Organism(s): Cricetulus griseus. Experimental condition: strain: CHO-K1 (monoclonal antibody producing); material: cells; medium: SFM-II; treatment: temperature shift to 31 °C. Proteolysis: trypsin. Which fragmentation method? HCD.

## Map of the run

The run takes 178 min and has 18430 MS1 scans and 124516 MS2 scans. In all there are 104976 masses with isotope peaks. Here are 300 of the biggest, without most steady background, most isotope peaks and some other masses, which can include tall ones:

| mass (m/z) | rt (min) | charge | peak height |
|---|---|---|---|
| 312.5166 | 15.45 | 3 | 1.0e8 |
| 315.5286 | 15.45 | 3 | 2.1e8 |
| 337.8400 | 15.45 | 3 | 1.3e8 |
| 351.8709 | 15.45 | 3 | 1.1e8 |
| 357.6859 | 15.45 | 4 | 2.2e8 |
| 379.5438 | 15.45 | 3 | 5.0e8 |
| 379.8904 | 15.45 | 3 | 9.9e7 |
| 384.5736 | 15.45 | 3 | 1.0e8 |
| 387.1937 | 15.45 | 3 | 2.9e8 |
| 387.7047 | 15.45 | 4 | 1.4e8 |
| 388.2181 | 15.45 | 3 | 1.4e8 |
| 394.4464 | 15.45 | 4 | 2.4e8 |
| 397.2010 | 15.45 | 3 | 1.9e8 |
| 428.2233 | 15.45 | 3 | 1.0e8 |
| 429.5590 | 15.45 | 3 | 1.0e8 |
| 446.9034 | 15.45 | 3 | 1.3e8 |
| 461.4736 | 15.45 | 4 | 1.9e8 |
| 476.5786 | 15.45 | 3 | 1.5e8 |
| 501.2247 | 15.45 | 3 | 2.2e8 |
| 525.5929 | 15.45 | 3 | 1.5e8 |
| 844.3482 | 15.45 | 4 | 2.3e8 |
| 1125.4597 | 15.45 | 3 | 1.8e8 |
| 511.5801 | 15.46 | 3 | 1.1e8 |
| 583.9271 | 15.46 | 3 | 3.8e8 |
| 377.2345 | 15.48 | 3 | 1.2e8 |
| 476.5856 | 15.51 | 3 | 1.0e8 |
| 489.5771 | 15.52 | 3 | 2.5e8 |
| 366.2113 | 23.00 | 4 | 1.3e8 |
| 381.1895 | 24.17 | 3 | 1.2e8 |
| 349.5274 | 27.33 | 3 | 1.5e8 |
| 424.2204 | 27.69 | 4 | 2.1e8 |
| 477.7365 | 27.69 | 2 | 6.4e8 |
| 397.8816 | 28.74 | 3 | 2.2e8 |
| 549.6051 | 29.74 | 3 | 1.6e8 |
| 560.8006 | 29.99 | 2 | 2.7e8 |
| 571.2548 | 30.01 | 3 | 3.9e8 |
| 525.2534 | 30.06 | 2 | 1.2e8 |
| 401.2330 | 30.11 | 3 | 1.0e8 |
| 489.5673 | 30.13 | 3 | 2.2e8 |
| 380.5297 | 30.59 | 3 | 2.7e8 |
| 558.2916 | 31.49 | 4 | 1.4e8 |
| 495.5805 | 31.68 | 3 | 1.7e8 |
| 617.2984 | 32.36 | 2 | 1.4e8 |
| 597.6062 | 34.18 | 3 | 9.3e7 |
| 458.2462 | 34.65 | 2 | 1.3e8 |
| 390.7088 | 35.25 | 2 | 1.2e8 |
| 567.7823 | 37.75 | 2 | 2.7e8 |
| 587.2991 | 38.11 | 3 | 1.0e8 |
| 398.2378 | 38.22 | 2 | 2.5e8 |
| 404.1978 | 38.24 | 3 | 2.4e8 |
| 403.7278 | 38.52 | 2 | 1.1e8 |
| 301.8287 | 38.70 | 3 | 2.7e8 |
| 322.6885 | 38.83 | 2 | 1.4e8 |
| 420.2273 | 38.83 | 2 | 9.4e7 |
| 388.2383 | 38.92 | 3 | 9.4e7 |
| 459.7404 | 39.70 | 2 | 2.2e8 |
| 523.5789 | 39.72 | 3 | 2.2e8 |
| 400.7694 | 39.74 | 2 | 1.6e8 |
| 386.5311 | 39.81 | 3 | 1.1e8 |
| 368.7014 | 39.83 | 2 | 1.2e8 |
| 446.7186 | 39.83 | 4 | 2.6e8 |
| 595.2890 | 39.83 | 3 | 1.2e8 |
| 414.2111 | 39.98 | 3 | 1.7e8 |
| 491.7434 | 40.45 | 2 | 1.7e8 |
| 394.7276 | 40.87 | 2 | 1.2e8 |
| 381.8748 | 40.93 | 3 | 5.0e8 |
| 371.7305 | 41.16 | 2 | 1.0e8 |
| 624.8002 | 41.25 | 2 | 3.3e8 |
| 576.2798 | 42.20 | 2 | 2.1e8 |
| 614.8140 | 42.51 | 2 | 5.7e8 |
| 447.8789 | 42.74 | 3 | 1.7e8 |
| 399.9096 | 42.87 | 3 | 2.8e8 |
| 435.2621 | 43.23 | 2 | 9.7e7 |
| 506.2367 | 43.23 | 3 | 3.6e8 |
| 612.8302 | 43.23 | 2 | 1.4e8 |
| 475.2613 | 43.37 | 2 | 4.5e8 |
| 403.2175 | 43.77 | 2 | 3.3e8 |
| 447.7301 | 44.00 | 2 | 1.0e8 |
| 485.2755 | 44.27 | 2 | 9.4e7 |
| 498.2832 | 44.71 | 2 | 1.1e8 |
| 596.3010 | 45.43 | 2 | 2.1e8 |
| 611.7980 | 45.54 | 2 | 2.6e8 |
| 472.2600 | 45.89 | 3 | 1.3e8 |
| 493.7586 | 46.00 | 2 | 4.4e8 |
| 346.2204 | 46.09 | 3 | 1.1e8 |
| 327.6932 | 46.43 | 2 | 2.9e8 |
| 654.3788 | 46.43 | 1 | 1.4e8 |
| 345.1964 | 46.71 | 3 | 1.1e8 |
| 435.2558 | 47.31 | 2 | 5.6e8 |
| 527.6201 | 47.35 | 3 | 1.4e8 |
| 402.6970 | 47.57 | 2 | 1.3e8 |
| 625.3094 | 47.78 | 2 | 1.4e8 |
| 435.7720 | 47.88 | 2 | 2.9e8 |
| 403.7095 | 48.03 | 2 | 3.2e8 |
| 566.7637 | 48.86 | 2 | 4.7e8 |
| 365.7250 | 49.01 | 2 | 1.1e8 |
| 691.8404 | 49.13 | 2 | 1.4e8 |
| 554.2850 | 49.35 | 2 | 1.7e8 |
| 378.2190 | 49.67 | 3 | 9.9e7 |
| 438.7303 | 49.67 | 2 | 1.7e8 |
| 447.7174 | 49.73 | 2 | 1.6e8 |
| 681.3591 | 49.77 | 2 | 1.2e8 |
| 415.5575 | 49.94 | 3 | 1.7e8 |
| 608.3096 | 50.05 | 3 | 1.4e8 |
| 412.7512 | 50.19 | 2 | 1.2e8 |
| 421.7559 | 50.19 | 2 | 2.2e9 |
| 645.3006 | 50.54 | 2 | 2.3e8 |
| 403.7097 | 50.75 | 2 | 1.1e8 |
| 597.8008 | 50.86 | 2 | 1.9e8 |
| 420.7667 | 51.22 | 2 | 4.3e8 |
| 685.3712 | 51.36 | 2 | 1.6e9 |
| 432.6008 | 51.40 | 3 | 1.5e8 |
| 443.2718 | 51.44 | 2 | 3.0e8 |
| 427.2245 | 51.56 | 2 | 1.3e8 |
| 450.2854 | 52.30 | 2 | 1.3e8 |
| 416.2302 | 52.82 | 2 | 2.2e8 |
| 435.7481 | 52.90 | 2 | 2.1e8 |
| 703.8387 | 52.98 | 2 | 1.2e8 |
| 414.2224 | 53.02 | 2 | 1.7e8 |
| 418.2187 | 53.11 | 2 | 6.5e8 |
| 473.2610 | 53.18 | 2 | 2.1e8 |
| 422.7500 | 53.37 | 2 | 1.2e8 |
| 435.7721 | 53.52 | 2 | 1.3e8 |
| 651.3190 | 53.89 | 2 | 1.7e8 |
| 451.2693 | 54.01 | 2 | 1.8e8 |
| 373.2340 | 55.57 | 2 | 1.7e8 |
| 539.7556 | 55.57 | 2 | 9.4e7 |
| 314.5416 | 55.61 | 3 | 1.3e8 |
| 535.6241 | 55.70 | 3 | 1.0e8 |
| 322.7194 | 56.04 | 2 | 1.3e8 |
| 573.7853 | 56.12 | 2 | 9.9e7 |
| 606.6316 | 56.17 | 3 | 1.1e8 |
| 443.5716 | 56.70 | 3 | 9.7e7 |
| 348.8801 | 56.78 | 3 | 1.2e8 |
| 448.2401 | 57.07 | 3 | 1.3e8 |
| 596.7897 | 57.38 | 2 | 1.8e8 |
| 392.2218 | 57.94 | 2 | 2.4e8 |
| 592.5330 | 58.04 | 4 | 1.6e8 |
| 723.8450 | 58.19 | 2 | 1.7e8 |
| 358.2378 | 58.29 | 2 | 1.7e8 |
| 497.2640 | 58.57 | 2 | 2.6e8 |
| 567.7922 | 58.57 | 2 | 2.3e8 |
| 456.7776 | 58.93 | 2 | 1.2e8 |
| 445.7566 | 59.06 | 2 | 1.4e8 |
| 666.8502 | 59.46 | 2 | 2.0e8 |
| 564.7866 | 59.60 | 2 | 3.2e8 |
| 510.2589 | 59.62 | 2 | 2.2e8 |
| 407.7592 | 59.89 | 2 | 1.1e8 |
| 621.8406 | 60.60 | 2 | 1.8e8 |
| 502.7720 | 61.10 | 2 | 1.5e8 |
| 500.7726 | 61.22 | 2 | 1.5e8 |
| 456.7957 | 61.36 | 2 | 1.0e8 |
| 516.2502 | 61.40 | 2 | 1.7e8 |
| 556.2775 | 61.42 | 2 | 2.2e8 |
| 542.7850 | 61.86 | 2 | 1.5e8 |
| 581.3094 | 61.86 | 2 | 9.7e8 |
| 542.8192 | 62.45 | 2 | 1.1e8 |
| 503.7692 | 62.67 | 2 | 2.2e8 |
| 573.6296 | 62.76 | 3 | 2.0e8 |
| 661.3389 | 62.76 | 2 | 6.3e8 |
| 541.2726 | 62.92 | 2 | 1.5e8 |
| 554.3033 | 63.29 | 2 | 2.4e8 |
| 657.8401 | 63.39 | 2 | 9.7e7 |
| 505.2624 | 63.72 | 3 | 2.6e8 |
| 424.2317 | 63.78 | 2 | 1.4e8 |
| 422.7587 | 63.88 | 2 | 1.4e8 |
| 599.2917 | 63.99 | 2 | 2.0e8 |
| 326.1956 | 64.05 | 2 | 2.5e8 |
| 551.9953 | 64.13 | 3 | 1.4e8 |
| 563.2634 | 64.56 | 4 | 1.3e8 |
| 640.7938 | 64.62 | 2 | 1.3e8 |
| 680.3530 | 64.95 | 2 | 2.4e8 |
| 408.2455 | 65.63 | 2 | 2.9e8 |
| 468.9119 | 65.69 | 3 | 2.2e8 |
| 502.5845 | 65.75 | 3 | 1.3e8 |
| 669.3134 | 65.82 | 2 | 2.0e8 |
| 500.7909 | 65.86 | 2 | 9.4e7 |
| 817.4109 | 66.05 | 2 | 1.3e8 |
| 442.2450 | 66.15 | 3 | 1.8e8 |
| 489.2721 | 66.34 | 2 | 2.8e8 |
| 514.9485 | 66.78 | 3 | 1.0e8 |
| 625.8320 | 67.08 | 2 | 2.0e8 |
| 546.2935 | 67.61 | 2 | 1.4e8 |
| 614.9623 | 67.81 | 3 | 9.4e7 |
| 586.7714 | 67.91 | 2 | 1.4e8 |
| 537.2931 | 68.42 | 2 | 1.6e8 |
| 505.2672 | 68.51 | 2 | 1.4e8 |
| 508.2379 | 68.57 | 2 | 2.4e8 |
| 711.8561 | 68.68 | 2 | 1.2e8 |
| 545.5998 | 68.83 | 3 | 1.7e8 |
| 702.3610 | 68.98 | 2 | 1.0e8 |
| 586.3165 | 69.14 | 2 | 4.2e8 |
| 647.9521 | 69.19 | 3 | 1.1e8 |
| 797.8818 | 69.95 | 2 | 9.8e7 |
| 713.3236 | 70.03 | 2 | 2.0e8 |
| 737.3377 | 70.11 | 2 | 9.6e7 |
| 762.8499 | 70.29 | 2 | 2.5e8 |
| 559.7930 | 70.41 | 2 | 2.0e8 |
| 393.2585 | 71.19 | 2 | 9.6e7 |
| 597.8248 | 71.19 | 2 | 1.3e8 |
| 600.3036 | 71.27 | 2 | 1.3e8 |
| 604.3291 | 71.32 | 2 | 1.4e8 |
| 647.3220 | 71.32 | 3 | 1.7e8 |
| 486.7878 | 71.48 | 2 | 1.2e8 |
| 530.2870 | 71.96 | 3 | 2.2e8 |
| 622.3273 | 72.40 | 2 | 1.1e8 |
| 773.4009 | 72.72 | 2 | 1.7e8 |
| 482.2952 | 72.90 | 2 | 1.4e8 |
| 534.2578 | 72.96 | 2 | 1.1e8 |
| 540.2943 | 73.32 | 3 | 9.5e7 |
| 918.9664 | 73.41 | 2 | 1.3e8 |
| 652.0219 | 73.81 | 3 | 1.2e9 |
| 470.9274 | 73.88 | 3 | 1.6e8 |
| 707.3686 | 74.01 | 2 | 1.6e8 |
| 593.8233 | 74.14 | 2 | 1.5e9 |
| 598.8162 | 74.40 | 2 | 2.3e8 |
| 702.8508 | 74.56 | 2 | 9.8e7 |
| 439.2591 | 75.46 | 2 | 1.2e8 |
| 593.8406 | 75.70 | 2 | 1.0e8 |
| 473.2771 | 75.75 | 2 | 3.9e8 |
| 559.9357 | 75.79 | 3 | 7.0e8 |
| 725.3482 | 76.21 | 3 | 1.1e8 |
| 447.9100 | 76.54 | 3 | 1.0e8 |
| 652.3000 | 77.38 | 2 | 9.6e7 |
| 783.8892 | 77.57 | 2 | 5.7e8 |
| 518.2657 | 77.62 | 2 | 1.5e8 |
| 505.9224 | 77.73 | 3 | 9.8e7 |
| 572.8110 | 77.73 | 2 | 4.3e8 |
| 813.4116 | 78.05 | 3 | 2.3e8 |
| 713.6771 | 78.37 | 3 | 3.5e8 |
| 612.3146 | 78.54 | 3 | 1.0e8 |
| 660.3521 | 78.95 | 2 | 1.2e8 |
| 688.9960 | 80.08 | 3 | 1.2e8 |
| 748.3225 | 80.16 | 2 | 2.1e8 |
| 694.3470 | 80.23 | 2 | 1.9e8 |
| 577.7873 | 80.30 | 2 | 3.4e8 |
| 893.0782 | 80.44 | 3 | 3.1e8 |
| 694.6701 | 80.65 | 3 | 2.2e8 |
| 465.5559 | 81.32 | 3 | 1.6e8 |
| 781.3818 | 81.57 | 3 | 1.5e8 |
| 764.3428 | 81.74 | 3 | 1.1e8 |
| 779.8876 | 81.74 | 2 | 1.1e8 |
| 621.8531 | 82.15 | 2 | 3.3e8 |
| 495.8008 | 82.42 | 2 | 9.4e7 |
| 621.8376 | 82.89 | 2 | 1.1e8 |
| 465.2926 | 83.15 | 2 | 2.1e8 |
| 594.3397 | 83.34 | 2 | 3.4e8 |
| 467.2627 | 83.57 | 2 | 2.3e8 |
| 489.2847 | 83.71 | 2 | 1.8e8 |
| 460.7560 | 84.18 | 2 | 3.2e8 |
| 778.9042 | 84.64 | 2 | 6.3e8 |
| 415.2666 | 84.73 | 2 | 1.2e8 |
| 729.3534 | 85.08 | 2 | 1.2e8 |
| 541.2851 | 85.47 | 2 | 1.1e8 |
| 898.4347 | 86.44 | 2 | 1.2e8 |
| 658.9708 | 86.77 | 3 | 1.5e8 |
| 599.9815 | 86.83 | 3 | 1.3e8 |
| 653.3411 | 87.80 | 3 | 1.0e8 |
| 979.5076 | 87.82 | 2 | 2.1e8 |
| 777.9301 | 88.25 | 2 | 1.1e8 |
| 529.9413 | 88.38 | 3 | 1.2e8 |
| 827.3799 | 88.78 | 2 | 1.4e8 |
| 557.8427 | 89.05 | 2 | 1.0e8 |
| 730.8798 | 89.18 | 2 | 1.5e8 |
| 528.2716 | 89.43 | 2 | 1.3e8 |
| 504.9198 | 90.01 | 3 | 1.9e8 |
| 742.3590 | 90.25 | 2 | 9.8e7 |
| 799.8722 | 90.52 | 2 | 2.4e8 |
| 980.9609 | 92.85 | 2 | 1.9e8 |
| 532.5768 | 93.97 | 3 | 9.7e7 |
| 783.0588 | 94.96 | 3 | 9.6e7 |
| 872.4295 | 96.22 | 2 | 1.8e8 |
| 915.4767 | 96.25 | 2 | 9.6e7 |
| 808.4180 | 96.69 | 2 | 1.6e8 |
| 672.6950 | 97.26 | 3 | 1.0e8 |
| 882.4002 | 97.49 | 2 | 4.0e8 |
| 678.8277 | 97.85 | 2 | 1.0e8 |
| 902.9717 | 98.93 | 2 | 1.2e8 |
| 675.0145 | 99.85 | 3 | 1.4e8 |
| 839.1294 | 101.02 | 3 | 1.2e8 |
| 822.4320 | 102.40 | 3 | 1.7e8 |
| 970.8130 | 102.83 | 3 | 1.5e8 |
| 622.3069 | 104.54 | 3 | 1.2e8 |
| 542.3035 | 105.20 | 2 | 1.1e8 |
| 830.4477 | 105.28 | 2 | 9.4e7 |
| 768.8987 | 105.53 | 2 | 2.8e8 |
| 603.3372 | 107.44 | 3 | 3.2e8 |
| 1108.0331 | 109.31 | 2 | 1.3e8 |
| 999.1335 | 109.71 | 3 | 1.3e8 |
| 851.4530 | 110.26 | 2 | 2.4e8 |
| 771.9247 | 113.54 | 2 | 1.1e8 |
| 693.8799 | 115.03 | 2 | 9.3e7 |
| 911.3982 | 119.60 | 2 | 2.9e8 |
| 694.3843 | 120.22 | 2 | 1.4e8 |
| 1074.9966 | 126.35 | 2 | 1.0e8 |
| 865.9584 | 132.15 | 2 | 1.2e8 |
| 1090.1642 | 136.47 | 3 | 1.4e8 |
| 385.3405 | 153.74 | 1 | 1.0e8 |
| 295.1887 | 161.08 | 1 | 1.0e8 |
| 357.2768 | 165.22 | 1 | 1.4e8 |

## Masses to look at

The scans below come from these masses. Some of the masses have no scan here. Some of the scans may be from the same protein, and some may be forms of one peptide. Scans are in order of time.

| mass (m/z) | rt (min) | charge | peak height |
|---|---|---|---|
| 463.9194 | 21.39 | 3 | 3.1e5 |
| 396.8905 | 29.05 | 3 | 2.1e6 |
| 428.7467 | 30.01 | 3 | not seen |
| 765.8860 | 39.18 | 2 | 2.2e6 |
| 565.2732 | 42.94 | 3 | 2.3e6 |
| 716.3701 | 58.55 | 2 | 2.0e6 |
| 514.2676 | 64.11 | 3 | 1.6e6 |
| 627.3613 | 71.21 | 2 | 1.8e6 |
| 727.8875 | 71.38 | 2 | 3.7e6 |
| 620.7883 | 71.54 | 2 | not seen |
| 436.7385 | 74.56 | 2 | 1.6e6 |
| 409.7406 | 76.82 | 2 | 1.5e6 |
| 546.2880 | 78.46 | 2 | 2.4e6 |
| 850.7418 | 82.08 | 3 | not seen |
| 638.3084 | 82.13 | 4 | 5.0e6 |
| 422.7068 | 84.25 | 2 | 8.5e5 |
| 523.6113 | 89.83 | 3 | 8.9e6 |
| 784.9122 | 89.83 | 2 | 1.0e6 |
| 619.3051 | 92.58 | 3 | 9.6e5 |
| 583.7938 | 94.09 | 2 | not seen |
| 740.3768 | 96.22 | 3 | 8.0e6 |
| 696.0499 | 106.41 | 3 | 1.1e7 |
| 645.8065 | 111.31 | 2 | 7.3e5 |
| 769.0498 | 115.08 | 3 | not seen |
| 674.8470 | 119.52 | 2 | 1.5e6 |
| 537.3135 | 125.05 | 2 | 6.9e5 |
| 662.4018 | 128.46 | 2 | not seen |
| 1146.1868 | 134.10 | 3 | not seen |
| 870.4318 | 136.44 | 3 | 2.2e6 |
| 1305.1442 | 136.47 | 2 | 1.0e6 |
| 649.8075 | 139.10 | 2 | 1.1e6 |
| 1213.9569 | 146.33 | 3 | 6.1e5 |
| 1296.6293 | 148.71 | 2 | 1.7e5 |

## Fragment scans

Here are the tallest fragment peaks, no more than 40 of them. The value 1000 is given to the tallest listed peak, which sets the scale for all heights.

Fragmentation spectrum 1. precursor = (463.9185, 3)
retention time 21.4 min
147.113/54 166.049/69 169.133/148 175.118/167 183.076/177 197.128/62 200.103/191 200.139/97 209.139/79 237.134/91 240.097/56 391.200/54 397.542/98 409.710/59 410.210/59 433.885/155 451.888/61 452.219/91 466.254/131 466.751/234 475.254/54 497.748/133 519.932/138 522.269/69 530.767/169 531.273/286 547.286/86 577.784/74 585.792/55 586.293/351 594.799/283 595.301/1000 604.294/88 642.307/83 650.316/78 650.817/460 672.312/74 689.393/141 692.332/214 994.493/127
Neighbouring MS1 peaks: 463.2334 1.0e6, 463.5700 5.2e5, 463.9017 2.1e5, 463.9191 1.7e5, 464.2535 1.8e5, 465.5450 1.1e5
Peptide candidates: {"AKPVSSKPDSAFR": 0.90}
From: long-chain-fatty-acid--CoA ligase (Acsl3, A0A8C2QMJ9)
Matched peaks:
692.332  y6
175.118  y1
497.748  y9^2
994.493  y9
397.542  y11^3
200.139  b2
547.286  y10^2

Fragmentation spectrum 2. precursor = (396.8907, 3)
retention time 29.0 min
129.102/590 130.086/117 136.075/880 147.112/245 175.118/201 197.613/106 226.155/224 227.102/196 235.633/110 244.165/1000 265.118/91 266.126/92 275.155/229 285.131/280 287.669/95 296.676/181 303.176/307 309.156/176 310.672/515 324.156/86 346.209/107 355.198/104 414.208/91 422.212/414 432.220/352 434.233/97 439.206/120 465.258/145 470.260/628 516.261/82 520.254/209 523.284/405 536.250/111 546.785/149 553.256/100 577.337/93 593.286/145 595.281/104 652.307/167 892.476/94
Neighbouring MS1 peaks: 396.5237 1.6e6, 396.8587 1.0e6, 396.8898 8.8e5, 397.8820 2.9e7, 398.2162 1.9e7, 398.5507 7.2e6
Peptide candidates: {"APKPEPVPEPK": 0.99}
From: Serine/arginine repetitive matrix protein 1 (Srrm1, A0A8C2M3Y0)
Matched peaks:
244.165  y2
470.260  y4
129.102  y1-H2O
310.672  b6^2
523.284  b5
147.112  y1
226.155  y2-H2O
130.086  y1-NH3
235.633  y4^2
355.198  y3-H2O
892.476  y8
324.156  int. PEP

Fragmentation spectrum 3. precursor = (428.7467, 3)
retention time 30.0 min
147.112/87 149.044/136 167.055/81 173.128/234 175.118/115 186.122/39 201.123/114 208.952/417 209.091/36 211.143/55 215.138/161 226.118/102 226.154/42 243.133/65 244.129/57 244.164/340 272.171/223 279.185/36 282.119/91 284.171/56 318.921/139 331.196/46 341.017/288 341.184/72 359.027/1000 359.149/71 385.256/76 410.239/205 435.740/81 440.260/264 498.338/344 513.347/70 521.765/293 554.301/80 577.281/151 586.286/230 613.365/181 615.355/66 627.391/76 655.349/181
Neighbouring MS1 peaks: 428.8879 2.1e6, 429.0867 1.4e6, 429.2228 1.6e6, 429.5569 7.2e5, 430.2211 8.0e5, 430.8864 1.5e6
Peptide candidates: unknown

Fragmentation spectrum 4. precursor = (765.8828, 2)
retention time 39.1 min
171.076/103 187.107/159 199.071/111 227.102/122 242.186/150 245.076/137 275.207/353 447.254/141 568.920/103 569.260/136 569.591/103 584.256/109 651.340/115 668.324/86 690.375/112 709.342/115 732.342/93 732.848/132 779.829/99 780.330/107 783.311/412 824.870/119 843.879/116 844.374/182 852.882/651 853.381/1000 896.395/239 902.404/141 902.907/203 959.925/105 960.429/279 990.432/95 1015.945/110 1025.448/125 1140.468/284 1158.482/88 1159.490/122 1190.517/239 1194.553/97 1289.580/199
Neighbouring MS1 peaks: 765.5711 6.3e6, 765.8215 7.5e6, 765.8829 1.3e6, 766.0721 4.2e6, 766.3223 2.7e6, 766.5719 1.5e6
Peptide candidates: {"IKVAEDEAEAEAGAK": 0.90}
From: Amino acid transporter heavy chain SLC3A2 (A0A8C2QQ95)
Matched peaks:
1190.517  y12
1289.580  y13
242.186  b2
709.342  y14^2
990.432  y10

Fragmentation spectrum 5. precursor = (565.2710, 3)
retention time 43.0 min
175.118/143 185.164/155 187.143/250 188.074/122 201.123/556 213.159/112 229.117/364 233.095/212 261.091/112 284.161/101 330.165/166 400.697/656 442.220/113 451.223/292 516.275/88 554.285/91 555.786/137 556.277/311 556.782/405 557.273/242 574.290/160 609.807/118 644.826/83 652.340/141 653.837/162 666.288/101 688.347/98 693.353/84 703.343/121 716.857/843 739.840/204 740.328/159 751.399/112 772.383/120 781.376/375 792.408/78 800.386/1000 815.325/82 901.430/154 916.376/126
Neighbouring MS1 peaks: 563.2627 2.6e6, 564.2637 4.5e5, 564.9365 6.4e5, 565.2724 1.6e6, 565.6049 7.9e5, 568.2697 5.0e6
Peptide candidates: {"MEGSGSLGLEETGNRR at M+1": 0.90}
From: Nuclear inhibitor of protein phosphatase 1 (Ppp1r8, G3H203)
Matched peaks:
716.857  y14^2
781.376  y15^2
233.095  a2
175.118  y1
772.383  y15-H2O^2
261.091  b2
688.347  y13^2
644.826  y12^2

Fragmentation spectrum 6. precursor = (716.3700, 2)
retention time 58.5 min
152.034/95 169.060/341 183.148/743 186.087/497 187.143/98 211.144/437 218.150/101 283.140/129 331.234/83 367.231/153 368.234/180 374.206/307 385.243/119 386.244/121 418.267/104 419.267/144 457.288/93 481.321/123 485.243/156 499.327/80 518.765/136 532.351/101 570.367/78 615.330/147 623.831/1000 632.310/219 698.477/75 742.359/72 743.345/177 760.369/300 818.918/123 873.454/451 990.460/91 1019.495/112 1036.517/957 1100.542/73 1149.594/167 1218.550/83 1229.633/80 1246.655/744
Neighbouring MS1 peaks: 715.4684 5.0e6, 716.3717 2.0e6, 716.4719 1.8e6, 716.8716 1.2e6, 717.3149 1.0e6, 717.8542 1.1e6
Peptide candidates: {"GQPIYIQFSNHK": 0.70, "GQPIYLQFSNHK": 0.30}
Leucine and isoleucine cannot be told apart here.
From: Polypyrimidine tract-binding protein 1 (LOC113838085, A0A8C2LBW3)
Matched peaks for the leading candidate:
623.831  y10^2
1036.517  y8
1246.655  y10
183.148  int. PI-CO
186.087  b2
873.454  y7
211.144  int. PI
169.060  b2-NH3
374.206  int. PIY
760.369  y6
632.310  y5
743.345  y6-NH3
1149.594  y9
485.243  y4
518.765  y8^2
283.140  b3
1019.495  y8-NH3
1229.633  y10-NH3
742.359  y6-H2O

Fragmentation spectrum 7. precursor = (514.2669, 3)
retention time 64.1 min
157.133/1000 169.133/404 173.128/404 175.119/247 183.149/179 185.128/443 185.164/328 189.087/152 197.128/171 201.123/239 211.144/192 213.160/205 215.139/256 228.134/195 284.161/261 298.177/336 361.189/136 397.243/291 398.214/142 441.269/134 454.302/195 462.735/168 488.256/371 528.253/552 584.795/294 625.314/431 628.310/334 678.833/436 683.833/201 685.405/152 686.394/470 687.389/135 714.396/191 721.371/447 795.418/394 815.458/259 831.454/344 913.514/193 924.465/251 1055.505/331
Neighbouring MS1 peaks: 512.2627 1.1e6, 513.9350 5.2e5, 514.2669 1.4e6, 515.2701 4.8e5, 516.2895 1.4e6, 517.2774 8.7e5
Peptide candidates: {"ALTSIMEGLHGQQR": 0.99}
From: Tubulin tyrosine ligase-like family, member 12 (Ttll12, G3HXU0)
Matched peaks:
157.133  a2
528.253  y9^2
721.371  y6-NH3
185.128  b2
678.833  y12^2
625.314  y5
173.128  int. SI-CO
795.418  y7
488.256  y4
628.310  y11^2
1055.505  y9
584.795  y10^2
215.139  int. LT
924.465  y8
175.119  y1
201.123  int. SI
683.833  b13^2
197.128  int. LT-H2O
462.735  y8^2
189.087  int. TS
398.214  y7^2
361.189  y6-NH3^2

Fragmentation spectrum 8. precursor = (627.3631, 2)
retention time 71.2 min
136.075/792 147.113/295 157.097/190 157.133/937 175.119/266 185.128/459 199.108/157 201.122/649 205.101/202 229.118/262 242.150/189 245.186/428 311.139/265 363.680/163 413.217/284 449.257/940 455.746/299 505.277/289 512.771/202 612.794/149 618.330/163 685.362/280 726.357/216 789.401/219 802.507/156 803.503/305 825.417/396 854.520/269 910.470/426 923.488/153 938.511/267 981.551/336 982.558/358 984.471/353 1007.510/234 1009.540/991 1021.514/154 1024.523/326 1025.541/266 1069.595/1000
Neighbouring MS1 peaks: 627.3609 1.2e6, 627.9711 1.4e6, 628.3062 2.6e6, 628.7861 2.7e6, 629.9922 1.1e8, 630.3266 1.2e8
Peptide candidates: {"ALSQERPQVLL": 0.99}
From: Tubulin tyrosine ligase-like family, member 12 (Ttll12, G3HXU0)
Matched peaks:
1069.595  y9
1009.540  b9
157.133  a2
201.122  int. LS
185.128  b2
245.186  y2
910.470  b8
982.558  y8
981.551  a9
455.746  b8^2
505.277  b9^2
685.362  b6

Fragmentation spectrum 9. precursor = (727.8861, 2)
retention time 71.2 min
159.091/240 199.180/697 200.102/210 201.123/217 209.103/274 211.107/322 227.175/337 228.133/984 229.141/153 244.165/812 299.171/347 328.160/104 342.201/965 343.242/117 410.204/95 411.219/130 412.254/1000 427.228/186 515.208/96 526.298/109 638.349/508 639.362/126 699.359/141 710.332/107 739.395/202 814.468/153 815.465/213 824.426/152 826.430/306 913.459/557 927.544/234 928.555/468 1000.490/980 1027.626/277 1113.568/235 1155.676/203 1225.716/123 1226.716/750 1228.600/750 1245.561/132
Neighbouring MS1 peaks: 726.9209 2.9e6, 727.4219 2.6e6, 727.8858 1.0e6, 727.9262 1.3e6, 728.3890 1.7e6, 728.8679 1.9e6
Peptide candidates: {"LLDLSSSTPEPPAK": 0.98}
From: Tubulin tyrosine ligase-like family, member 12 (Ttll12, G3HXU0)
Matched peaks:
412.254  y4
1000.490  y10
342.201  b3
1228.600  y12
199.180  a2
913.459  y9
638.349  y6
227.175  b2
826.430  y8
1113.568  y11
201.123  y2-NH3
739.395  y7

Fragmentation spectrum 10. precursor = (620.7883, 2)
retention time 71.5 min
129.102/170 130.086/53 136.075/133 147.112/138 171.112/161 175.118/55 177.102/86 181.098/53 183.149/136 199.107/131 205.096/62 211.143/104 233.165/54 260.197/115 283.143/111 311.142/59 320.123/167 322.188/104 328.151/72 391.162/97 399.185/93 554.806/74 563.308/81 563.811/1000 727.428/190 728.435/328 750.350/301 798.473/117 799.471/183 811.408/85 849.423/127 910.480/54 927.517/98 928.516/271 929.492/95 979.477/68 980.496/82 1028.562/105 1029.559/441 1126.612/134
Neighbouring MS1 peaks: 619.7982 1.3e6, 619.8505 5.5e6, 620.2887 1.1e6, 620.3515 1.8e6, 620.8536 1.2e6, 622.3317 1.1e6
Peptide candidates: {"GFDAVGNAADFR at M+1": 0.99}
From: Metalloproteinase inhibitor 1 (Timp1, G3IBH0)
Matched peaks:
750.350  y7
320.123  b3
849.423  y8
322.188  y2
391.162  b4
177.102  a2
205.096  b2
175.118  y1

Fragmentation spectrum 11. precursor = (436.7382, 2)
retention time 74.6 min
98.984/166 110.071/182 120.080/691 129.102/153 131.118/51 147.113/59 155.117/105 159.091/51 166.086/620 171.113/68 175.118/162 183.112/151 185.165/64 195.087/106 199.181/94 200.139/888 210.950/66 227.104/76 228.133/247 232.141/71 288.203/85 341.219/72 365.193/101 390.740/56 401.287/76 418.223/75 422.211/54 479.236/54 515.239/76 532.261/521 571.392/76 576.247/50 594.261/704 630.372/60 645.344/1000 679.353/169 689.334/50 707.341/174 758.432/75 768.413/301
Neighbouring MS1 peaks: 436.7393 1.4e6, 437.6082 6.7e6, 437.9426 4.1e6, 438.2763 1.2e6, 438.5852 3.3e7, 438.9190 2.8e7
Peptide candidates: {"NLLNWGR": 0.99}
From: Glutamate--cysteine ligase regulatory subunit (Gclm, A0A8C2LMV7)
Matched peaks:
645.344  y5
200.139  a2
532.261  y4
228.133  b2
175.118  y1
515.239  y4-NH3
758.432  y6
418.223  y3
341.219  b3
232.141  y2
159.091  immonium W

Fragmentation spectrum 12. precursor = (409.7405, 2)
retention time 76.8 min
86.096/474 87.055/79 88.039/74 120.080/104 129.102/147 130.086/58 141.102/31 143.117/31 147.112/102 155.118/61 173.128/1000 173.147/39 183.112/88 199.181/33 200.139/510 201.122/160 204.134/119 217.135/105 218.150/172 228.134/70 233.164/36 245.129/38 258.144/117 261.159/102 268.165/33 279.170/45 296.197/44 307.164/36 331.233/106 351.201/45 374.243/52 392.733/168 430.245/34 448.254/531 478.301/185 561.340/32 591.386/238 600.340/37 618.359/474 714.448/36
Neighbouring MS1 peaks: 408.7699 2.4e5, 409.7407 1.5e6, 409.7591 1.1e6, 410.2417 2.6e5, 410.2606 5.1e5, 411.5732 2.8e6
Peptide candidates: {"SLGLPFGK": 0.99}
From: Polypyrimidine tract-binding protein 1 (LOC113838085, A0A8C2LBW3)
Matched peaks:
173.128  a2
448.254  y4
86.096  immonium L/I
618.359  y6
201.122  b2
129.102  y1-H2O
204.134  y2
258.144  b3
217.135  int. PF-CO
120.080  immonium F
147.112  y1
183.112  b2-H2O
130.086  y1-NH3
351.201  y3
245.129  int. PF
430.245  y4-H2O
268.165  int. GLP
561.340  y5

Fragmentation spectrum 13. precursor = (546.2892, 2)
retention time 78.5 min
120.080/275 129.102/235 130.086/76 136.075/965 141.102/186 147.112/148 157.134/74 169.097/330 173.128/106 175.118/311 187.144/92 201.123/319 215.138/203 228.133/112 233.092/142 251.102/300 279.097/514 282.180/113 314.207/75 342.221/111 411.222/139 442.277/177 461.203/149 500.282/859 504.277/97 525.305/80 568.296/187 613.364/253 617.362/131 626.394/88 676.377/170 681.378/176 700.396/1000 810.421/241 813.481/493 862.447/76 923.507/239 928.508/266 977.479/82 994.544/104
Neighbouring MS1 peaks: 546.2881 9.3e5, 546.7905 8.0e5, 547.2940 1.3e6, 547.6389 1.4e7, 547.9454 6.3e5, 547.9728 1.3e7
Peptide candidates: {"YDISLPVER": 0.99}
From: D-2-hydroxyglutarate dehydrogenase, mitochondrial (D2hgdh, G3H4W2)
Matched peaks:
700.396  y6
136.075  immonium Y
500.282  y4
279.097  b2
813.481  y7
201.123  int. IS
175.118  y1
251.102  a2
928.508  y8
613.364  y5
461.203  b4-H2O
173.128  int. IS-CO
314.207  int. ISL

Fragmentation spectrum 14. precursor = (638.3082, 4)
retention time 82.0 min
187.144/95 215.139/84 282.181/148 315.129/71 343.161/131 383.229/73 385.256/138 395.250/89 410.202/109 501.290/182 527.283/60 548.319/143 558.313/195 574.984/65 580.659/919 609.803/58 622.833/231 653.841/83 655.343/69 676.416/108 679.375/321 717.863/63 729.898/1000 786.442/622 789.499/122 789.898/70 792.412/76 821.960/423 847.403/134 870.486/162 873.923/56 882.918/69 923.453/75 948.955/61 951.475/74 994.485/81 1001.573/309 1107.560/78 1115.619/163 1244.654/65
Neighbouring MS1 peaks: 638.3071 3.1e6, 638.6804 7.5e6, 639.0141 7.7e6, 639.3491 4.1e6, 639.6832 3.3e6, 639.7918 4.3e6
Peptide candidates: {"ENALVQMADGSQAQLAMSHLNGHK": 0.99}
From: Polypyrimidine tract-binding protein 1 (LOC113838085, A0A8C2LBW3)
Matched peaks:
847.403  y16^2
410.202  b4-H2O
653.841  y12^2
994.485  y9
1107.560  y10
792.412  y7
923.453  y8
315.129  b3
789.898  y15^2
655.343  b6
882.918  y17^2
717.863  y13^2
527.283  b5
609.803  y11-NH3^2
873.923  y17-H2O^2
Likely interfering peptide: SSPAITLENPDIKYPLR/3 at m/z 638.68, with b4 343.161, y3 385.256, y4 548.319, y5 676.416, y6 789.499, y8 1001.573, y9 1115.619, y10 1244.654

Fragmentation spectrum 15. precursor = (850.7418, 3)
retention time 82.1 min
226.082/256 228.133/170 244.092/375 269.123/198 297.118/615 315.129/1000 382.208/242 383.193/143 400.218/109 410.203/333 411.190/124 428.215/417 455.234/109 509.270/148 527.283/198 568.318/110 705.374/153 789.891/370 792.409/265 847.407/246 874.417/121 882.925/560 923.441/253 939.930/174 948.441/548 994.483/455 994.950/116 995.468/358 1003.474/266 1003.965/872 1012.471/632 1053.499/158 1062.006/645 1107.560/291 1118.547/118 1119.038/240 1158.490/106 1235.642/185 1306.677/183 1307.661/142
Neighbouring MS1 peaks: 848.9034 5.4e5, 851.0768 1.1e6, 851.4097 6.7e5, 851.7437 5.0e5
The same neutral mass as scan 14, at another charge and at about the same time. Recurring here: scan 14's b5, y7, y8, y9, y10, y15^2, y16^2 and y17^2.
Peptide candidates: {"ENALVQMADGSQAQLAMSHLNGHK": 0.99}
From: Polypyrimidine tract-binding protein 1 (LOC113838085, A0A8C2LBW3)
Matched peaks:
315.129  b3
1003.965  y19-NH3^2
1062.006  y20^2
1012.471  y19^2
297.118  b3-H2O
882.925  y17^2
948.441  y18^2
994.483  y9
428.215  b4
244.092  b2
789.891  y15^2
410.203  b4-H2O
1107.560  y10
1003.474  y19-H2O^2
792.409  y7
226.082  b2-H2O
923.441  y8
847.407  y16^2
527.283  b5
1235.642  y11
1306.677  y12
939.930  y18-NH3^2
228.133  int. VQ
1053.499  y20-NH3^2
705.374  y6
509.270  b5-H2O
411.190  b4-NH3
874.417  y17-NH3^2
1118.547  y21^2
568.318  y5
400.218  a4
455.234  y4

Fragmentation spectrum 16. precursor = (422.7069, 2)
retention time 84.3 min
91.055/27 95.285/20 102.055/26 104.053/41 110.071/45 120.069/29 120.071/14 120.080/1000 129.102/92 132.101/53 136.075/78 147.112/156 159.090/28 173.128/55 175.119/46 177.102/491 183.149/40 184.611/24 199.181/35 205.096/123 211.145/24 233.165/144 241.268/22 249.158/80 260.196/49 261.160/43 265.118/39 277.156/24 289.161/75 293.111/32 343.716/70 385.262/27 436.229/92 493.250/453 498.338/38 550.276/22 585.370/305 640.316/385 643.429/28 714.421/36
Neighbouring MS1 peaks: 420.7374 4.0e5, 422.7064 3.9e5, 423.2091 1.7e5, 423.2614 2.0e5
Peptide candidates: {"GFFGFGGR": 0.99}
From: Proteasome subunit beta (Psmb5, G3HRD9)
Matched peaks:
120.080  immonium F
177.102  a2
493.250  y5
640.316  y6
205.096  b2
436.229  y4
289.161  y3
175.119  y1

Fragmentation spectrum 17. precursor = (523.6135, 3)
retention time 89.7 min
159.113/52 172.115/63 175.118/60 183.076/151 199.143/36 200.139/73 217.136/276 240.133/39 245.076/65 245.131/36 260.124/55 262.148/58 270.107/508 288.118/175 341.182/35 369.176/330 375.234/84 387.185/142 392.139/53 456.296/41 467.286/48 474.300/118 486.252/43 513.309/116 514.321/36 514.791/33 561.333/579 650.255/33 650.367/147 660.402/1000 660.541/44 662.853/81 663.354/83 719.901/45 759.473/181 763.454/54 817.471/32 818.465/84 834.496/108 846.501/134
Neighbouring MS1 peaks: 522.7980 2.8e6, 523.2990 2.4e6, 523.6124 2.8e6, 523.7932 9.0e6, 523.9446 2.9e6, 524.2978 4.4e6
Peptide candidates: {"MLDEFVALHGPALR": 0.99}
From: Tubulin tyrosine ligase-like family, member 12 (Ttll12, G3HXU0)
Matched peaks:
217.136  a2
650.367  y6
513.309  y5
834.496  y8
663.354  y12^2 13C
662.853  y12^2
175.118  y1
763.454  y7
467.286  y9^2
456.296  y4
245.131  b2
817.471  y8-NH3

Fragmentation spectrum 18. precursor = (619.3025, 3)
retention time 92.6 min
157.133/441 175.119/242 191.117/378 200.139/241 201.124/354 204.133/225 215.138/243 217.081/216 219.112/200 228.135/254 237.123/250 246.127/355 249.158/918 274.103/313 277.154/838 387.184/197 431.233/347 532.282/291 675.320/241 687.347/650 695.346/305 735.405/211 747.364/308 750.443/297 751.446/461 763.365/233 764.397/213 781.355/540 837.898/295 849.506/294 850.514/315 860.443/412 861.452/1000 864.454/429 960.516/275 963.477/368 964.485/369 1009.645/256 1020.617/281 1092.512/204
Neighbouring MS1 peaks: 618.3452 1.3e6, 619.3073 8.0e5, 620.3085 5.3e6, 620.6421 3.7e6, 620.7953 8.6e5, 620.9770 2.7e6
Peptide candidates: {"FAYTPALESLC(+57.02)GYVHK": 0.90}
From: Metalloproteinase inhibitor 1 (Timp1, G3IBH0)
Matched peaks:
687.347  y12^2
191.117  a2
964.485  y8 13C
963.477  y8
764.397  b7
1092.512  y9
219.112  b2

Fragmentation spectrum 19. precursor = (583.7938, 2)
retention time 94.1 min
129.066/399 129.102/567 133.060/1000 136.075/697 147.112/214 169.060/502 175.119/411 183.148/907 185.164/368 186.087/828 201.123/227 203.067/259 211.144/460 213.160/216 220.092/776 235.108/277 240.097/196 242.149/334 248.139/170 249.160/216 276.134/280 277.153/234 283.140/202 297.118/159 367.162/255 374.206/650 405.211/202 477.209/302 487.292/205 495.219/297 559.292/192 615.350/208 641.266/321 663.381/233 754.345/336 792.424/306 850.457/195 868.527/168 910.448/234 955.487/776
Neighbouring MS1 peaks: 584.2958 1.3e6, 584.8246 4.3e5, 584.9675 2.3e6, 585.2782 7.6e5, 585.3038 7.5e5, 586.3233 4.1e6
Peptide candidates: {"GQPIYIQFSN": 0.75, "GQPIYLQFSN": 0.25}
Leucine and isoleucine cannot be told apart here.
From: Polypyrimidine tract-binding protein 1 (LOC113838085, A0A8C2LBW3)
Matched peaks for the leading candidate:
133.060  y1
186.087  b2
220.092  y2
136.075  immonium Y
374.206  int. PIY
169.060  b2-NH3
754.345  y6-NH3
477.209  y4-H2O
495.219  y4
203.067  y2-NH3
367.162  y3
615.350  int. PIYIQ
487.292  int. PIYI
405.211  int. YIQ
283.140  b3
559.292  b5

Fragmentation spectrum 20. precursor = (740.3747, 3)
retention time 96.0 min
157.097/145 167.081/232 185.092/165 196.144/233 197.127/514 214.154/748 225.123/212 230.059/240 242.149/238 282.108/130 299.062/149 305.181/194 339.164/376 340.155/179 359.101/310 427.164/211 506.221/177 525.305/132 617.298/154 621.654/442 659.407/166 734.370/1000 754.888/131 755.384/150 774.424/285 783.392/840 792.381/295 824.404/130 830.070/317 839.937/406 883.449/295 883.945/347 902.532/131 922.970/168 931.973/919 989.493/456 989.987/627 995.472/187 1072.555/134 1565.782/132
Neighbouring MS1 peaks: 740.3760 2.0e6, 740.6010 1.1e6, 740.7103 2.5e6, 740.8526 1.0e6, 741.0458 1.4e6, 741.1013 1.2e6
Peptide candidates: {"QIDPSLGSQEDFKDLLQSAK": 0.99}
From: Amino acid transporter heavy chain SLC3A2 (A0A8C2QQ95)
Matched peaks:
734.370  parent-H2O^3
931.973  y17^2
783.392  y14^2
214.154  a2
989.987  y18^2 13C
989.493  y18^2
621.654  y17^3
839.937  y15^2
339.164  b3-H2O
883.945  y16^2 13C
883.449  y16^2
774.424  y7
242.149  b2
167.081  int. PS-H2O
225.123  b2-NH3
305.181  y3
340.155  b3-NH3
506.221  int. DFKD
922.970  y17-H2O^2
659.407  y6
185.092  int. PS
755.384  y13^2 13C
157.097  int. PS-CO
525.305  y9^2
1565.782  y14
902.532  y8
754.888  y13^2

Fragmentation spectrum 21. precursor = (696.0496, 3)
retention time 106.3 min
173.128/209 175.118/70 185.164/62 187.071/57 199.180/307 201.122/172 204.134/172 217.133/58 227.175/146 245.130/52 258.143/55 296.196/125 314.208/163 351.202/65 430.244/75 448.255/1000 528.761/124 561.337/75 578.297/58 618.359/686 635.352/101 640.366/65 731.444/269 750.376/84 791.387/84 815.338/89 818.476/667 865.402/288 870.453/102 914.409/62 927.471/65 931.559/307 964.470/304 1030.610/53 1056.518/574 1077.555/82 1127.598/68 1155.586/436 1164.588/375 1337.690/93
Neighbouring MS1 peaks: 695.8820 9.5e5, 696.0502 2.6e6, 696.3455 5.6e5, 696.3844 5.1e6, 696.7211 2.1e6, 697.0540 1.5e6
Relative to scan 12, the neutral mass is about 1267.66 Da heavier. Shared peaks include scan 12's y2, y3, y4, y5 and y6.
Peptide candidates: {"KLPSDVTEGEVISLGLPFGK": 0.99}
From: Polypyrimidine tract-binding protein 1 (LOC113838085, A0A8C2LBW3)
Matched peaks:
448.255  y4
618.359  y6
818.476  y8
1056.518  b10
1155.586  b11
931.559  y9
731.444  y7
173.128  int. VT-CO
204.134  y2
201.122  int. VT
528.761  b10^2
870.453  b8
1337.690  b13-H2O
561.337  y5
430.244  y4-H2O
1127.598  a11
927.471  b9
640.366  b6
351.202  y3
217.133  int. PF-CO
578.297  b11^2
187.071  int. EG
258.143  int. SLG
245.130  int. PF
Likely interfering peptide: LLSLVDDEAFIR/2 at m/z 695.88, with y1 175.118, b2 227.175, b3 314.208, y5 635.352, y6 750.376, y7 865.402, y8 964.470, y9 1077.555, y10 1164.588

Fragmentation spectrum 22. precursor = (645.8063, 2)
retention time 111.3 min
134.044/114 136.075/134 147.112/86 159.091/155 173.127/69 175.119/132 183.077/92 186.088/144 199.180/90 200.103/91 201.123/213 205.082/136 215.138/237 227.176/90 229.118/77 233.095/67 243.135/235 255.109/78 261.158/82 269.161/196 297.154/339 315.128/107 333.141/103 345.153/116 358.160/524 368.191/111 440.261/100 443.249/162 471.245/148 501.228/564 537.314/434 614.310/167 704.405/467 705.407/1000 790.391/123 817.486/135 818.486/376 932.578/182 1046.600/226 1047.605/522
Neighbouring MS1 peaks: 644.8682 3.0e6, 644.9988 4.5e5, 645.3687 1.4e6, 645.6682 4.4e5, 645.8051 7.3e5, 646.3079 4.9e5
Peptide candidates: {"GQSAWFLPAQAD": 0.99}
From: Amino acid transporter heavy chain SLC3A2 (A0A8C2QQ95)
Matched peaks:
501.228  y5
297.154  int. PAQ
614.310  y6
159.091  immonium W
186.088  b2
205.082  y2
790.391  b7
345.153  int. SAW
134.044  y1
368.191  int. PAQA
315.128  y3-H2O
333.141  y3
255.109  b3-H2O

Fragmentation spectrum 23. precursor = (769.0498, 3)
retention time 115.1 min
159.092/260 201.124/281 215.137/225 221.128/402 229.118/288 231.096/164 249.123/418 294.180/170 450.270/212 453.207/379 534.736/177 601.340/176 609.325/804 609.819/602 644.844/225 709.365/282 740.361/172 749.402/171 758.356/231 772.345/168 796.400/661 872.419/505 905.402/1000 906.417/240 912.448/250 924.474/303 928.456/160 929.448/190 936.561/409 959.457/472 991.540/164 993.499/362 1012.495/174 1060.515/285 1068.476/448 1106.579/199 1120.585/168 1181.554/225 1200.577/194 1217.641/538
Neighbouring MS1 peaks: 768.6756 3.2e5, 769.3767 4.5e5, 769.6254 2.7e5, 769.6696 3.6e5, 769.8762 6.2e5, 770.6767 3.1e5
Peptide candidates: {"SIHSLDSLASLLYPGC(+57.02)DTLDK": 0.90}
From: long-chain-fatty-acid--CoA ligase (Acsl3, A0A8C2QMJ9)
Matched peaks:
905.402  y8
1068.476  y9
453.207  y8^2
993.499  b10-H2O
924.474  b9
201.124  b2
1181.554  y10
1106.579  b11-H2O
534.736  y9^2
740.361  b7
749.402  b14^2

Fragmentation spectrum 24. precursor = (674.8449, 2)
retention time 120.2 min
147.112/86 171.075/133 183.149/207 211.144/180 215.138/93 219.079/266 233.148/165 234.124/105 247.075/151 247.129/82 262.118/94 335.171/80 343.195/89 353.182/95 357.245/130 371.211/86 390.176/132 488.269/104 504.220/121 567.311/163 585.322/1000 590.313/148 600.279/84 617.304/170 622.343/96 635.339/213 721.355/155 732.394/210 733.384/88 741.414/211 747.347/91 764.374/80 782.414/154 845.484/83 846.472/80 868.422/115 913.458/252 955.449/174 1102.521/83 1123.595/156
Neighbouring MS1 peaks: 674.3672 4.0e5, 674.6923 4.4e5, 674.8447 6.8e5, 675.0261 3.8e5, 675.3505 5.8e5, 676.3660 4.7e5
Peptide candidates: {"NFQNIFPPSATL": 0.99}
From: Polypyrimidine tract-binding protein 1 (LOC113838085, A0A8C2LBW3)
Matched peaks:
585.322  y6
732.394  y7
617.304  b5
233.148  y2
567.311  y6-H2O
390.176  b3
504.220  b4
234.124  a2
488.269  y5
353.182  int. PPSA
262.118  b2
215.138  y2-H2O
747.347  b6-NH3
600.279  b5-NH3
845.484  y8
764.374  b6

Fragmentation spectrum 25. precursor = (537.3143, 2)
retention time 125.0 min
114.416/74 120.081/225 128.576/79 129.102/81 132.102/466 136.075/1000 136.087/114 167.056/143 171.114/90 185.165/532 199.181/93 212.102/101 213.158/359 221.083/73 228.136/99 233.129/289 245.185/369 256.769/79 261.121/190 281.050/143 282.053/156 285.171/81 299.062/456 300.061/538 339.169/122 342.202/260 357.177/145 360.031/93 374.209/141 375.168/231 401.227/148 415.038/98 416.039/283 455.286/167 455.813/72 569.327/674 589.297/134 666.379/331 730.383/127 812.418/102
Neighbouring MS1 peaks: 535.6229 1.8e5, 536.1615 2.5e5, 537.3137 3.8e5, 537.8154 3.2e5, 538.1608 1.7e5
Peptide candidates: {"VIEINPYLL": 0.99}
From: Proteasome subunit beta (Psmb5, G3HRD9)
Matched peaks:
136.075  immonium Y
569.327  b5
185.165  a2
132.102  y1
245.185  y2
213.158  b2
666.379  b6
233.129  int. PY-CO
342.202  b3
375.168  int. NPY
261.121  int. PY
455.286  b4
357.177  int. EIN
374.209  int. PYL
812.418  b7-NH3
212.102  int. NP
228.136  int. IN

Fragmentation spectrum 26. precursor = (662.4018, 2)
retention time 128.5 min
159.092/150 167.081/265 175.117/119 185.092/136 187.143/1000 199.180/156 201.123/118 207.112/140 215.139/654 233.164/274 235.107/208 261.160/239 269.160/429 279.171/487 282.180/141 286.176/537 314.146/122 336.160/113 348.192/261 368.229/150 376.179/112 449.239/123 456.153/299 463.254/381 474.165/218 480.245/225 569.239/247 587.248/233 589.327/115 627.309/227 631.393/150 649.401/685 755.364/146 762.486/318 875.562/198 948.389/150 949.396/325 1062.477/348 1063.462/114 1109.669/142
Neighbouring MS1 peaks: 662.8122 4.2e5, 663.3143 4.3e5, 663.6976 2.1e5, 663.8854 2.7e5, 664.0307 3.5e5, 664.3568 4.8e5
Peptide candidates: {"TLAYLLPAIVHI": 0.99}
From: RNA helicase (Ddx17, G3IJD1)
Matched peaks:
187.143  a2
649.401  y6
215.139  b2
286.176  b3
269.160  y2
762.486  y7
348.192  int. LAY
235.107  int. AY
875.562  y8
368.229  y3
1109.669  y10
282.180  int. LPA
207.112  int. AY-CO
449.239  b4

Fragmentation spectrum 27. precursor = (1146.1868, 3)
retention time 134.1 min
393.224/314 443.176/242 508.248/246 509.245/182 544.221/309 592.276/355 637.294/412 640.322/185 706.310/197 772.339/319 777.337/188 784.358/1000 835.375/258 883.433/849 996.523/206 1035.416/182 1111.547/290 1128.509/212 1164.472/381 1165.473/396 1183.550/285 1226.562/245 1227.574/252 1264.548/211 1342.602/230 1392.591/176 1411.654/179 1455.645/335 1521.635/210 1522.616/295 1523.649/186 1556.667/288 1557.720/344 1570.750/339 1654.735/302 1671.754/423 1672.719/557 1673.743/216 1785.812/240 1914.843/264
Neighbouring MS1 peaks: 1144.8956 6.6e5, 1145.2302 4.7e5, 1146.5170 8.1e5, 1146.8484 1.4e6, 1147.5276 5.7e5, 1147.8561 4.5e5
Peptide candidates: {"LEHEVFDAGELFGIMQVEEVEEEAEDEASR": 0.60}
From: Tubulin tyrosine ligase-like family, member 12 (Ttll12, G3HXU0), if the peptide is right
Matched peaks:
1165.473  y10 13C
1164.472  y10
1455.645  y26-H2O^2
1521.635  y13
706.310  y6
777.337  y7
509.245  b4
1035.416  y9
1392.591  y12

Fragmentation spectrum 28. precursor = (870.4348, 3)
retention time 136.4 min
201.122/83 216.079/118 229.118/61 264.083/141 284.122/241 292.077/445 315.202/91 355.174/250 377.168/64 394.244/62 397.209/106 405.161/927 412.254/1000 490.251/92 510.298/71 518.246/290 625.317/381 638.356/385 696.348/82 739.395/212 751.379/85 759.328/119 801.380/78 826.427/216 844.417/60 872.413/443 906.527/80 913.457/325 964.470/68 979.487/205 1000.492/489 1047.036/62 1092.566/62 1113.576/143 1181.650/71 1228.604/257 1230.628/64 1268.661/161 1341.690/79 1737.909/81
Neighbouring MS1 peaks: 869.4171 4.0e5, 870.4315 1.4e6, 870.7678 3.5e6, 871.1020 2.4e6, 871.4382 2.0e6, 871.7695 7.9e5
Against scan 9, the neutral mass is about 1154.52 Da heavier. Recurring here: that scan's y4, y7, y8, y9, y10, y11 and y12.
Peptide candidates: {"C(+57.02)MLLPWAPADLLDLSSSTPEPPAK": 0.99}
From: Tubulin tyrosine ligase-like family, member 12 (Ttll12, G3HXU0)
Matched peaks:
412.254  y4
405.161  b3
1000.492  y10
292.077  b2
872.413  b7
625.317  int. PADLLD
913.457  y9
518.246  b4
1228.604  y12
355.174  int. PWA
284.122  int. PAD
826.427  y8
739.395  y7
1113.576  y11
264.083  a2
397.209  int. PADL
490.251  a4
315.202  y3
201.122  y2-NH3
1341.690  y13
801.380  b6
377.168  a3
394.244  y4-H2O
229.118  int. DL
844.417  a7

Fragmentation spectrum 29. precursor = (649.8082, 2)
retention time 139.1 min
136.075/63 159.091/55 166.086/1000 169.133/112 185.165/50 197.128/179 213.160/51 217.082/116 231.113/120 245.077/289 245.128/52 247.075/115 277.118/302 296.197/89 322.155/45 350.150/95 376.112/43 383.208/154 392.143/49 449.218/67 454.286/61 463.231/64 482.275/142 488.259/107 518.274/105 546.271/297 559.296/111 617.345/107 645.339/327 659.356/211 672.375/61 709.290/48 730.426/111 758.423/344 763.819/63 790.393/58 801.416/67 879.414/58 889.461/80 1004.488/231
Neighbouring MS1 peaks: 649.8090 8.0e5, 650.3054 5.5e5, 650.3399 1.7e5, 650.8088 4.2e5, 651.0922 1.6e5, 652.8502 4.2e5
Peptide candidates: {"VPVWYIMDEF": 0.99}
From: Tubulin tyrosine ligase-like family, member 12 (Ttll12, G3HXU0)
Matched peaks:
166.086  y1
758.423  b6
645.339  b5
277.118  y2-H2O
546.271  int. PVWY
245.077  int. DE
1004.488  b8
659.356  int. PVWYI
197.128  b2
383.208  int. PVW
482.275  b4
217.082  int. DE-CO
247.075  int. MD
169.133  a2
730.426  a6
617.345  a5
350.150  int. WY
296.197  b3
889.461  b7
449.218  int. VWY
463.231  int. WYI
136.075  immonium Y
790.393  int. PVWYIM
159.091  immonium W
392.143  y3-H2O
322.155  int. WY-CO

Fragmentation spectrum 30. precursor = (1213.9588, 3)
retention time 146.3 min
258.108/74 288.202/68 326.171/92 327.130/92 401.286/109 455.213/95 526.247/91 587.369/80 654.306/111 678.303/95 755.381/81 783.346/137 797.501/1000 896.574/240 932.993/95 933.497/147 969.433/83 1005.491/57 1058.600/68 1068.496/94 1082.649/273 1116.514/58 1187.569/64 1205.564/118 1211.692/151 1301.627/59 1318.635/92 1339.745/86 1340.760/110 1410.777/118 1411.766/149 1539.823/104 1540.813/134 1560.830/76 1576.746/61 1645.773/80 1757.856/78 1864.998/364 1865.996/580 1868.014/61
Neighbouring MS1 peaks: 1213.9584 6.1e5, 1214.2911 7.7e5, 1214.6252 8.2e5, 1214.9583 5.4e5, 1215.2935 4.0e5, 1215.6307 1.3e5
Peptide candidates: {"ELLSEASFQEALQESIPDIEAQEWVPLWLLR": 0.90}
From: Glutamate--cysteine ligase regulatory subunit (Gclm, A0A8C2LMV7)
Matched peaks:
797.501  y6
1865.996  y15 13C
1864.998  y15
1082.649  y8
896.574  y7
1211.692  y9
933.497  y15^2 13C
1540.813  y12 13C
1410.777  y11
1205.564  b11
654.306  int. PDIEAQ
1340.760  y10 13C
401.286  y3
1539.823  y12
932.993  y15^2
455.213  int. PDIE
1318.635  b12
326.171  int. IPD
526.247  int. PDIEA
1339.745  y10
587.369  y4
1645.773  b15-NH3
1757.856  b16-H2O
258.108  int. QE
288.202  y2
1187.569  b11-H2O
1301.627  b12-NH3
1116.514  b10-H2O
1005.491  b9

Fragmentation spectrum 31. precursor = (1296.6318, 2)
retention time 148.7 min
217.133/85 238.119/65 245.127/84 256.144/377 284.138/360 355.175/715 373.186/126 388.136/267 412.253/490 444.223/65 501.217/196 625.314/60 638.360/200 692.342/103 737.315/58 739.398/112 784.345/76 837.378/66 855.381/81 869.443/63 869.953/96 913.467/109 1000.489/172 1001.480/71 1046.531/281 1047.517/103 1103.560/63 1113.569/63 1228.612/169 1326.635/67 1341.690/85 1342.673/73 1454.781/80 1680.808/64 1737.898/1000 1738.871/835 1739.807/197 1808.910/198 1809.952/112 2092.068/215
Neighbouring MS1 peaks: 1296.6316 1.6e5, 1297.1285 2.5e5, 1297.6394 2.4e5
Against scan 28, the neutral mass is about 17.03 Da lighter. Recurring here: scan 28's y4, y7, y9, y10, y11, y12 and y13. Shifted by that mass: scan 28's b3 to 388.136, b4 to 501.217, b6 to 784.345, b7 to 855.381.
Peptide candidates: {"C(+39.99)MLLPWAPADLLDLSSSTPEPPAK": 0.70}
From: Tubulin tyrosine ligase-like family, member 12 (Ttll12, G3HXU0), if the peptide is right
Matched peaks:
1737.898  y17
355.175  int. PWA
412.253  y4
256.144  int. PW-CO
284.138  int. PW
1046.531  y20^2
388.136  b3
2092.068  y20
638.360  y6
1808.910  y18
501.217  b4
1000.489  y10
1228.612  y12
739.398  y7
913.467  y9
1341.690  y13
855.381  b7
1454.781  y14
784.345  b6
837.378  b7-H2O
1113.569  y11
869.443  y17^2
625.314  int. PADLLD

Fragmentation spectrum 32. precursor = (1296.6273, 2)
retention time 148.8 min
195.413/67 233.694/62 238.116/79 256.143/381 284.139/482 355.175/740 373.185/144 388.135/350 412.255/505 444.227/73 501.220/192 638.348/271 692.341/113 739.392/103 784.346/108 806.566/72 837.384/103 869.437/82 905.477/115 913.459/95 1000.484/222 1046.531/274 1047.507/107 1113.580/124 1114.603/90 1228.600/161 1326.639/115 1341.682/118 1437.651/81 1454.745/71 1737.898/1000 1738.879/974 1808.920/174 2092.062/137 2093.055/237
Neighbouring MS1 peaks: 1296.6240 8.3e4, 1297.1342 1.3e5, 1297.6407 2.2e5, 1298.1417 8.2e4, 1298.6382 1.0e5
Compared with scan 28, the neutral mass is about 17.04 Da lighter. The peaks in common include scan 28's y4, y7, y9, y10, y11, y12 and y13. Shifted by that mass: that scan's b6 to 784.346.
Peptide candidates: {"C(+39.99)MLLPWAPADLLDLSSSTPEPPAK": 0.70}
From: Tubulin tyrosine ligase-like family, member 12 (Ttll12, G3HXU0), if the peptide is right
Matched peaks:
1737.898  y17
355.175  int. PWA
412.255  y4
284.139  int. PW
256.143  int. PW-CO
388.135  b3
1046.531  y20^2
638.348  y6
2093.055  y20 13C
1000.484  y10
501.220  b4
1808.920  y18
1228.600  y12
2092.062  y20
1113.580  y11
1341.682  y13
784.346  b6
837.384  b7-H2O
739.392  y7
913.459  y9
869.437  y17^2
1454.745  y14

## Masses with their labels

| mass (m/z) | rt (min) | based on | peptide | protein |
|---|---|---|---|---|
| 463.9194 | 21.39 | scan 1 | AKPVSSKPDSAFR | Acsl3 |
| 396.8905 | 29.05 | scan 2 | APKPEPVPEPK | Srrm1 |
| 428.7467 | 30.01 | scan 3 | unknown | - |
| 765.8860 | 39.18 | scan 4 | IKVAEDEAEAEAGAK | Amino acid transporter heavy chain SLC3A2 (A0A8C2QQ95) |
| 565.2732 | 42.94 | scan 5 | MEGSGSLGLEETGNRR at M+1 | Ppp1r8 |
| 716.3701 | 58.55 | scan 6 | GQPIYIQFSNHK (I or L uncertain) | Polypyrimidine tract-binding protein 1 (A0A8C2LBW3) |
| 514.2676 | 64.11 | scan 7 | ALTSIMEGLHGQQR | Ttll12 |
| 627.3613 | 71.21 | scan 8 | ALSQERPQVLL | Ttll12 |
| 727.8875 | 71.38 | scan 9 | LLDLSSSTPEPPAK | Ttll12 |
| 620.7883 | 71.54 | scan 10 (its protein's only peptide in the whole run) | GFDAVGNAADFR at M+1 | Timp1 (rests on one peptide) |
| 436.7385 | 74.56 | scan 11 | NLLNWGR | Gclm |
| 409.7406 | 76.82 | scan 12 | SLGLPFGK | Polypyrimidine tract-binding protein 1 (A0A8C2LBW3) |
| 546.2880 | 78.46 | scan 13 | YDISLPVER | D2hgdh |
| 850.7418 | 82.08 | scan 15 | ENALVQMADGSQAQLAMSHLNGHK | Polypyrimidine tract-binding protein 1 (A0A8C2LBW3) |
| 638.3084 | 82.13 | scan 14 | ENALVQMADGSQAQLAMSHLNGHK | Polypyrimidine tract-binding protein 1 (A0A8C2LBW3) |
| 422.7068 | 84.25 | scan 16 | GFFGFGGR | Psmb5 |
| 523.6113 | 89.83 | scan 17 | MLDEFVALHGPALR | Ttll12 |
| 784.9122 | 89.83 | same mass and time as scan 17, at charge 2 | MLDEFVALHGPALR | Ttll12 |
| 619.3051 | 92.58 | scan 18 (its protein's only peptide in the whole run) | FAYTPALESLC(+57.02)GYVHK | Timp1 (rests on one peptide) |
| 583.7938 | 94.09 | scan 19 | GQPIYIQFSN (I or L uncertain) | Polypyrimidine tract-binding protein 1 (A0A8C2LBW3) |
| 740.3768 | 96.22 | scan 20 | QIDPSLGSQEDFKDLLQSAK | Amino acid transporter heavy chain SLC3A2 (A0A8C2QQ95) |
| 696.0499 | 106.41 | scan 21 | KLPSDVTEGEVISLGLPFGK | Polypyrimidine tract-binding protein 1 (A0A8C2LBW3) |
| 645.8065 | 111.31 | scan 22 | GQSAWFLPAQAD | Amino acid transporter heavy chain SLC3A2 (A0A8C2QQ95) |
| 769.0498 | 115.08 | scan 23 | SIHSLDSLASLLYPGC(+57.02)DTLDK | Acsl3 |
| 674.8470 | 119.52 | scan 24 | NFQNIFPPSATL | Polypyrimidine tract-binding protein 1 (A0A8C2LBW3) |
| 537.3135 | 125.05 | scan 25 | VIEINPYLL | Psmb5 |
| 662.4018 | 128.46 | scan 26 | TLAYLLPAIVHI | Ddx17 |
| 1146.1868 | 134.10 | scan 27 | LEHEVFDAGELFGIMQVEEVEEEAEDEASR (uncertain) | Ttll12, if the peptide is right |
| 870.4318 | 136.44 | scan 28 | C(+57.02)MLLPWAPADLLDLSSSTPEPPAK | Ttll12 |
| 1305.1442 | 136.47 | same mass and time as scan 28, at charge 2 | C(+57.02)MLLPWAPADLLDLSSSTPEPPAK | Ttll12 |
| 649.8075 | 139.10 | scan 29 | VPVWYIMDEF | Ttll12 |
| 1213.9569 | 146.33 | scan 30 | ELLSEASFQEALQESIPDIEAQEWVPLWLLR | Gclm |
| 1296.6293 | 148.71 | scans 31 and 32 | C(+39.99)MLLPWAPADLLDLSSSTPEPPAK (uncertain) | Ttll12, if the peptide is right |

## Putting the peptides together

- Scans 1 and 23: 2 peptides of long-chain-fatty-acid--CoA ligase (Acsl3, A0A8C2QMJ9). These scans cover residues 57-90 of its 720 residues.
- Scans 4, 20 and 22: 3 peptides of Amino acid transporter heavy chain SLC3A2 (A0A8C2QQ95). These scans cover residues 80-94, 213-232 and 248-259 of its 572 residues.
- Scans 6, 12, 14, 15, 19, 21 and 24: 6 peptides of Polypyrimidine tract-binding protein 1 (LOC113838085, A0A8C2LBW3). These scans cover residues 64-83, 122-133, 399-422 and 469-480 of its 555 residues.
- Scans 7, 8, 9, 17, 28 and 29: 6 peptides of Tubulin tyrosine ligase-like family, member 12 (Ttll12, G3HXU0). These scans cover residues 11-24, 37-50, 199-208, 265-288 and 357-367 of its 655 residues. Scans 27, 31 and 32 may belong here too.
- Scans 10 and 18: 2 peptides of Metalloproteinase inhibitor 1 (Timp1, G3IBH0). These scans cover residues 70-97 of its 203 residues.
- Scans 11 and 30: 2 peptides of Glutamate--cysteine ligase regulatory subunit (Gclm, A0A8C2LMV7). These scans cover residues 24-30 and 219-249 of its 274 residues.
- Scans 16 and 25: 2 peptides of Proteasome subunit beta (Psmb5, G3HRD9). These scans cover residues 17-24 and 93-101 of its 263 residues.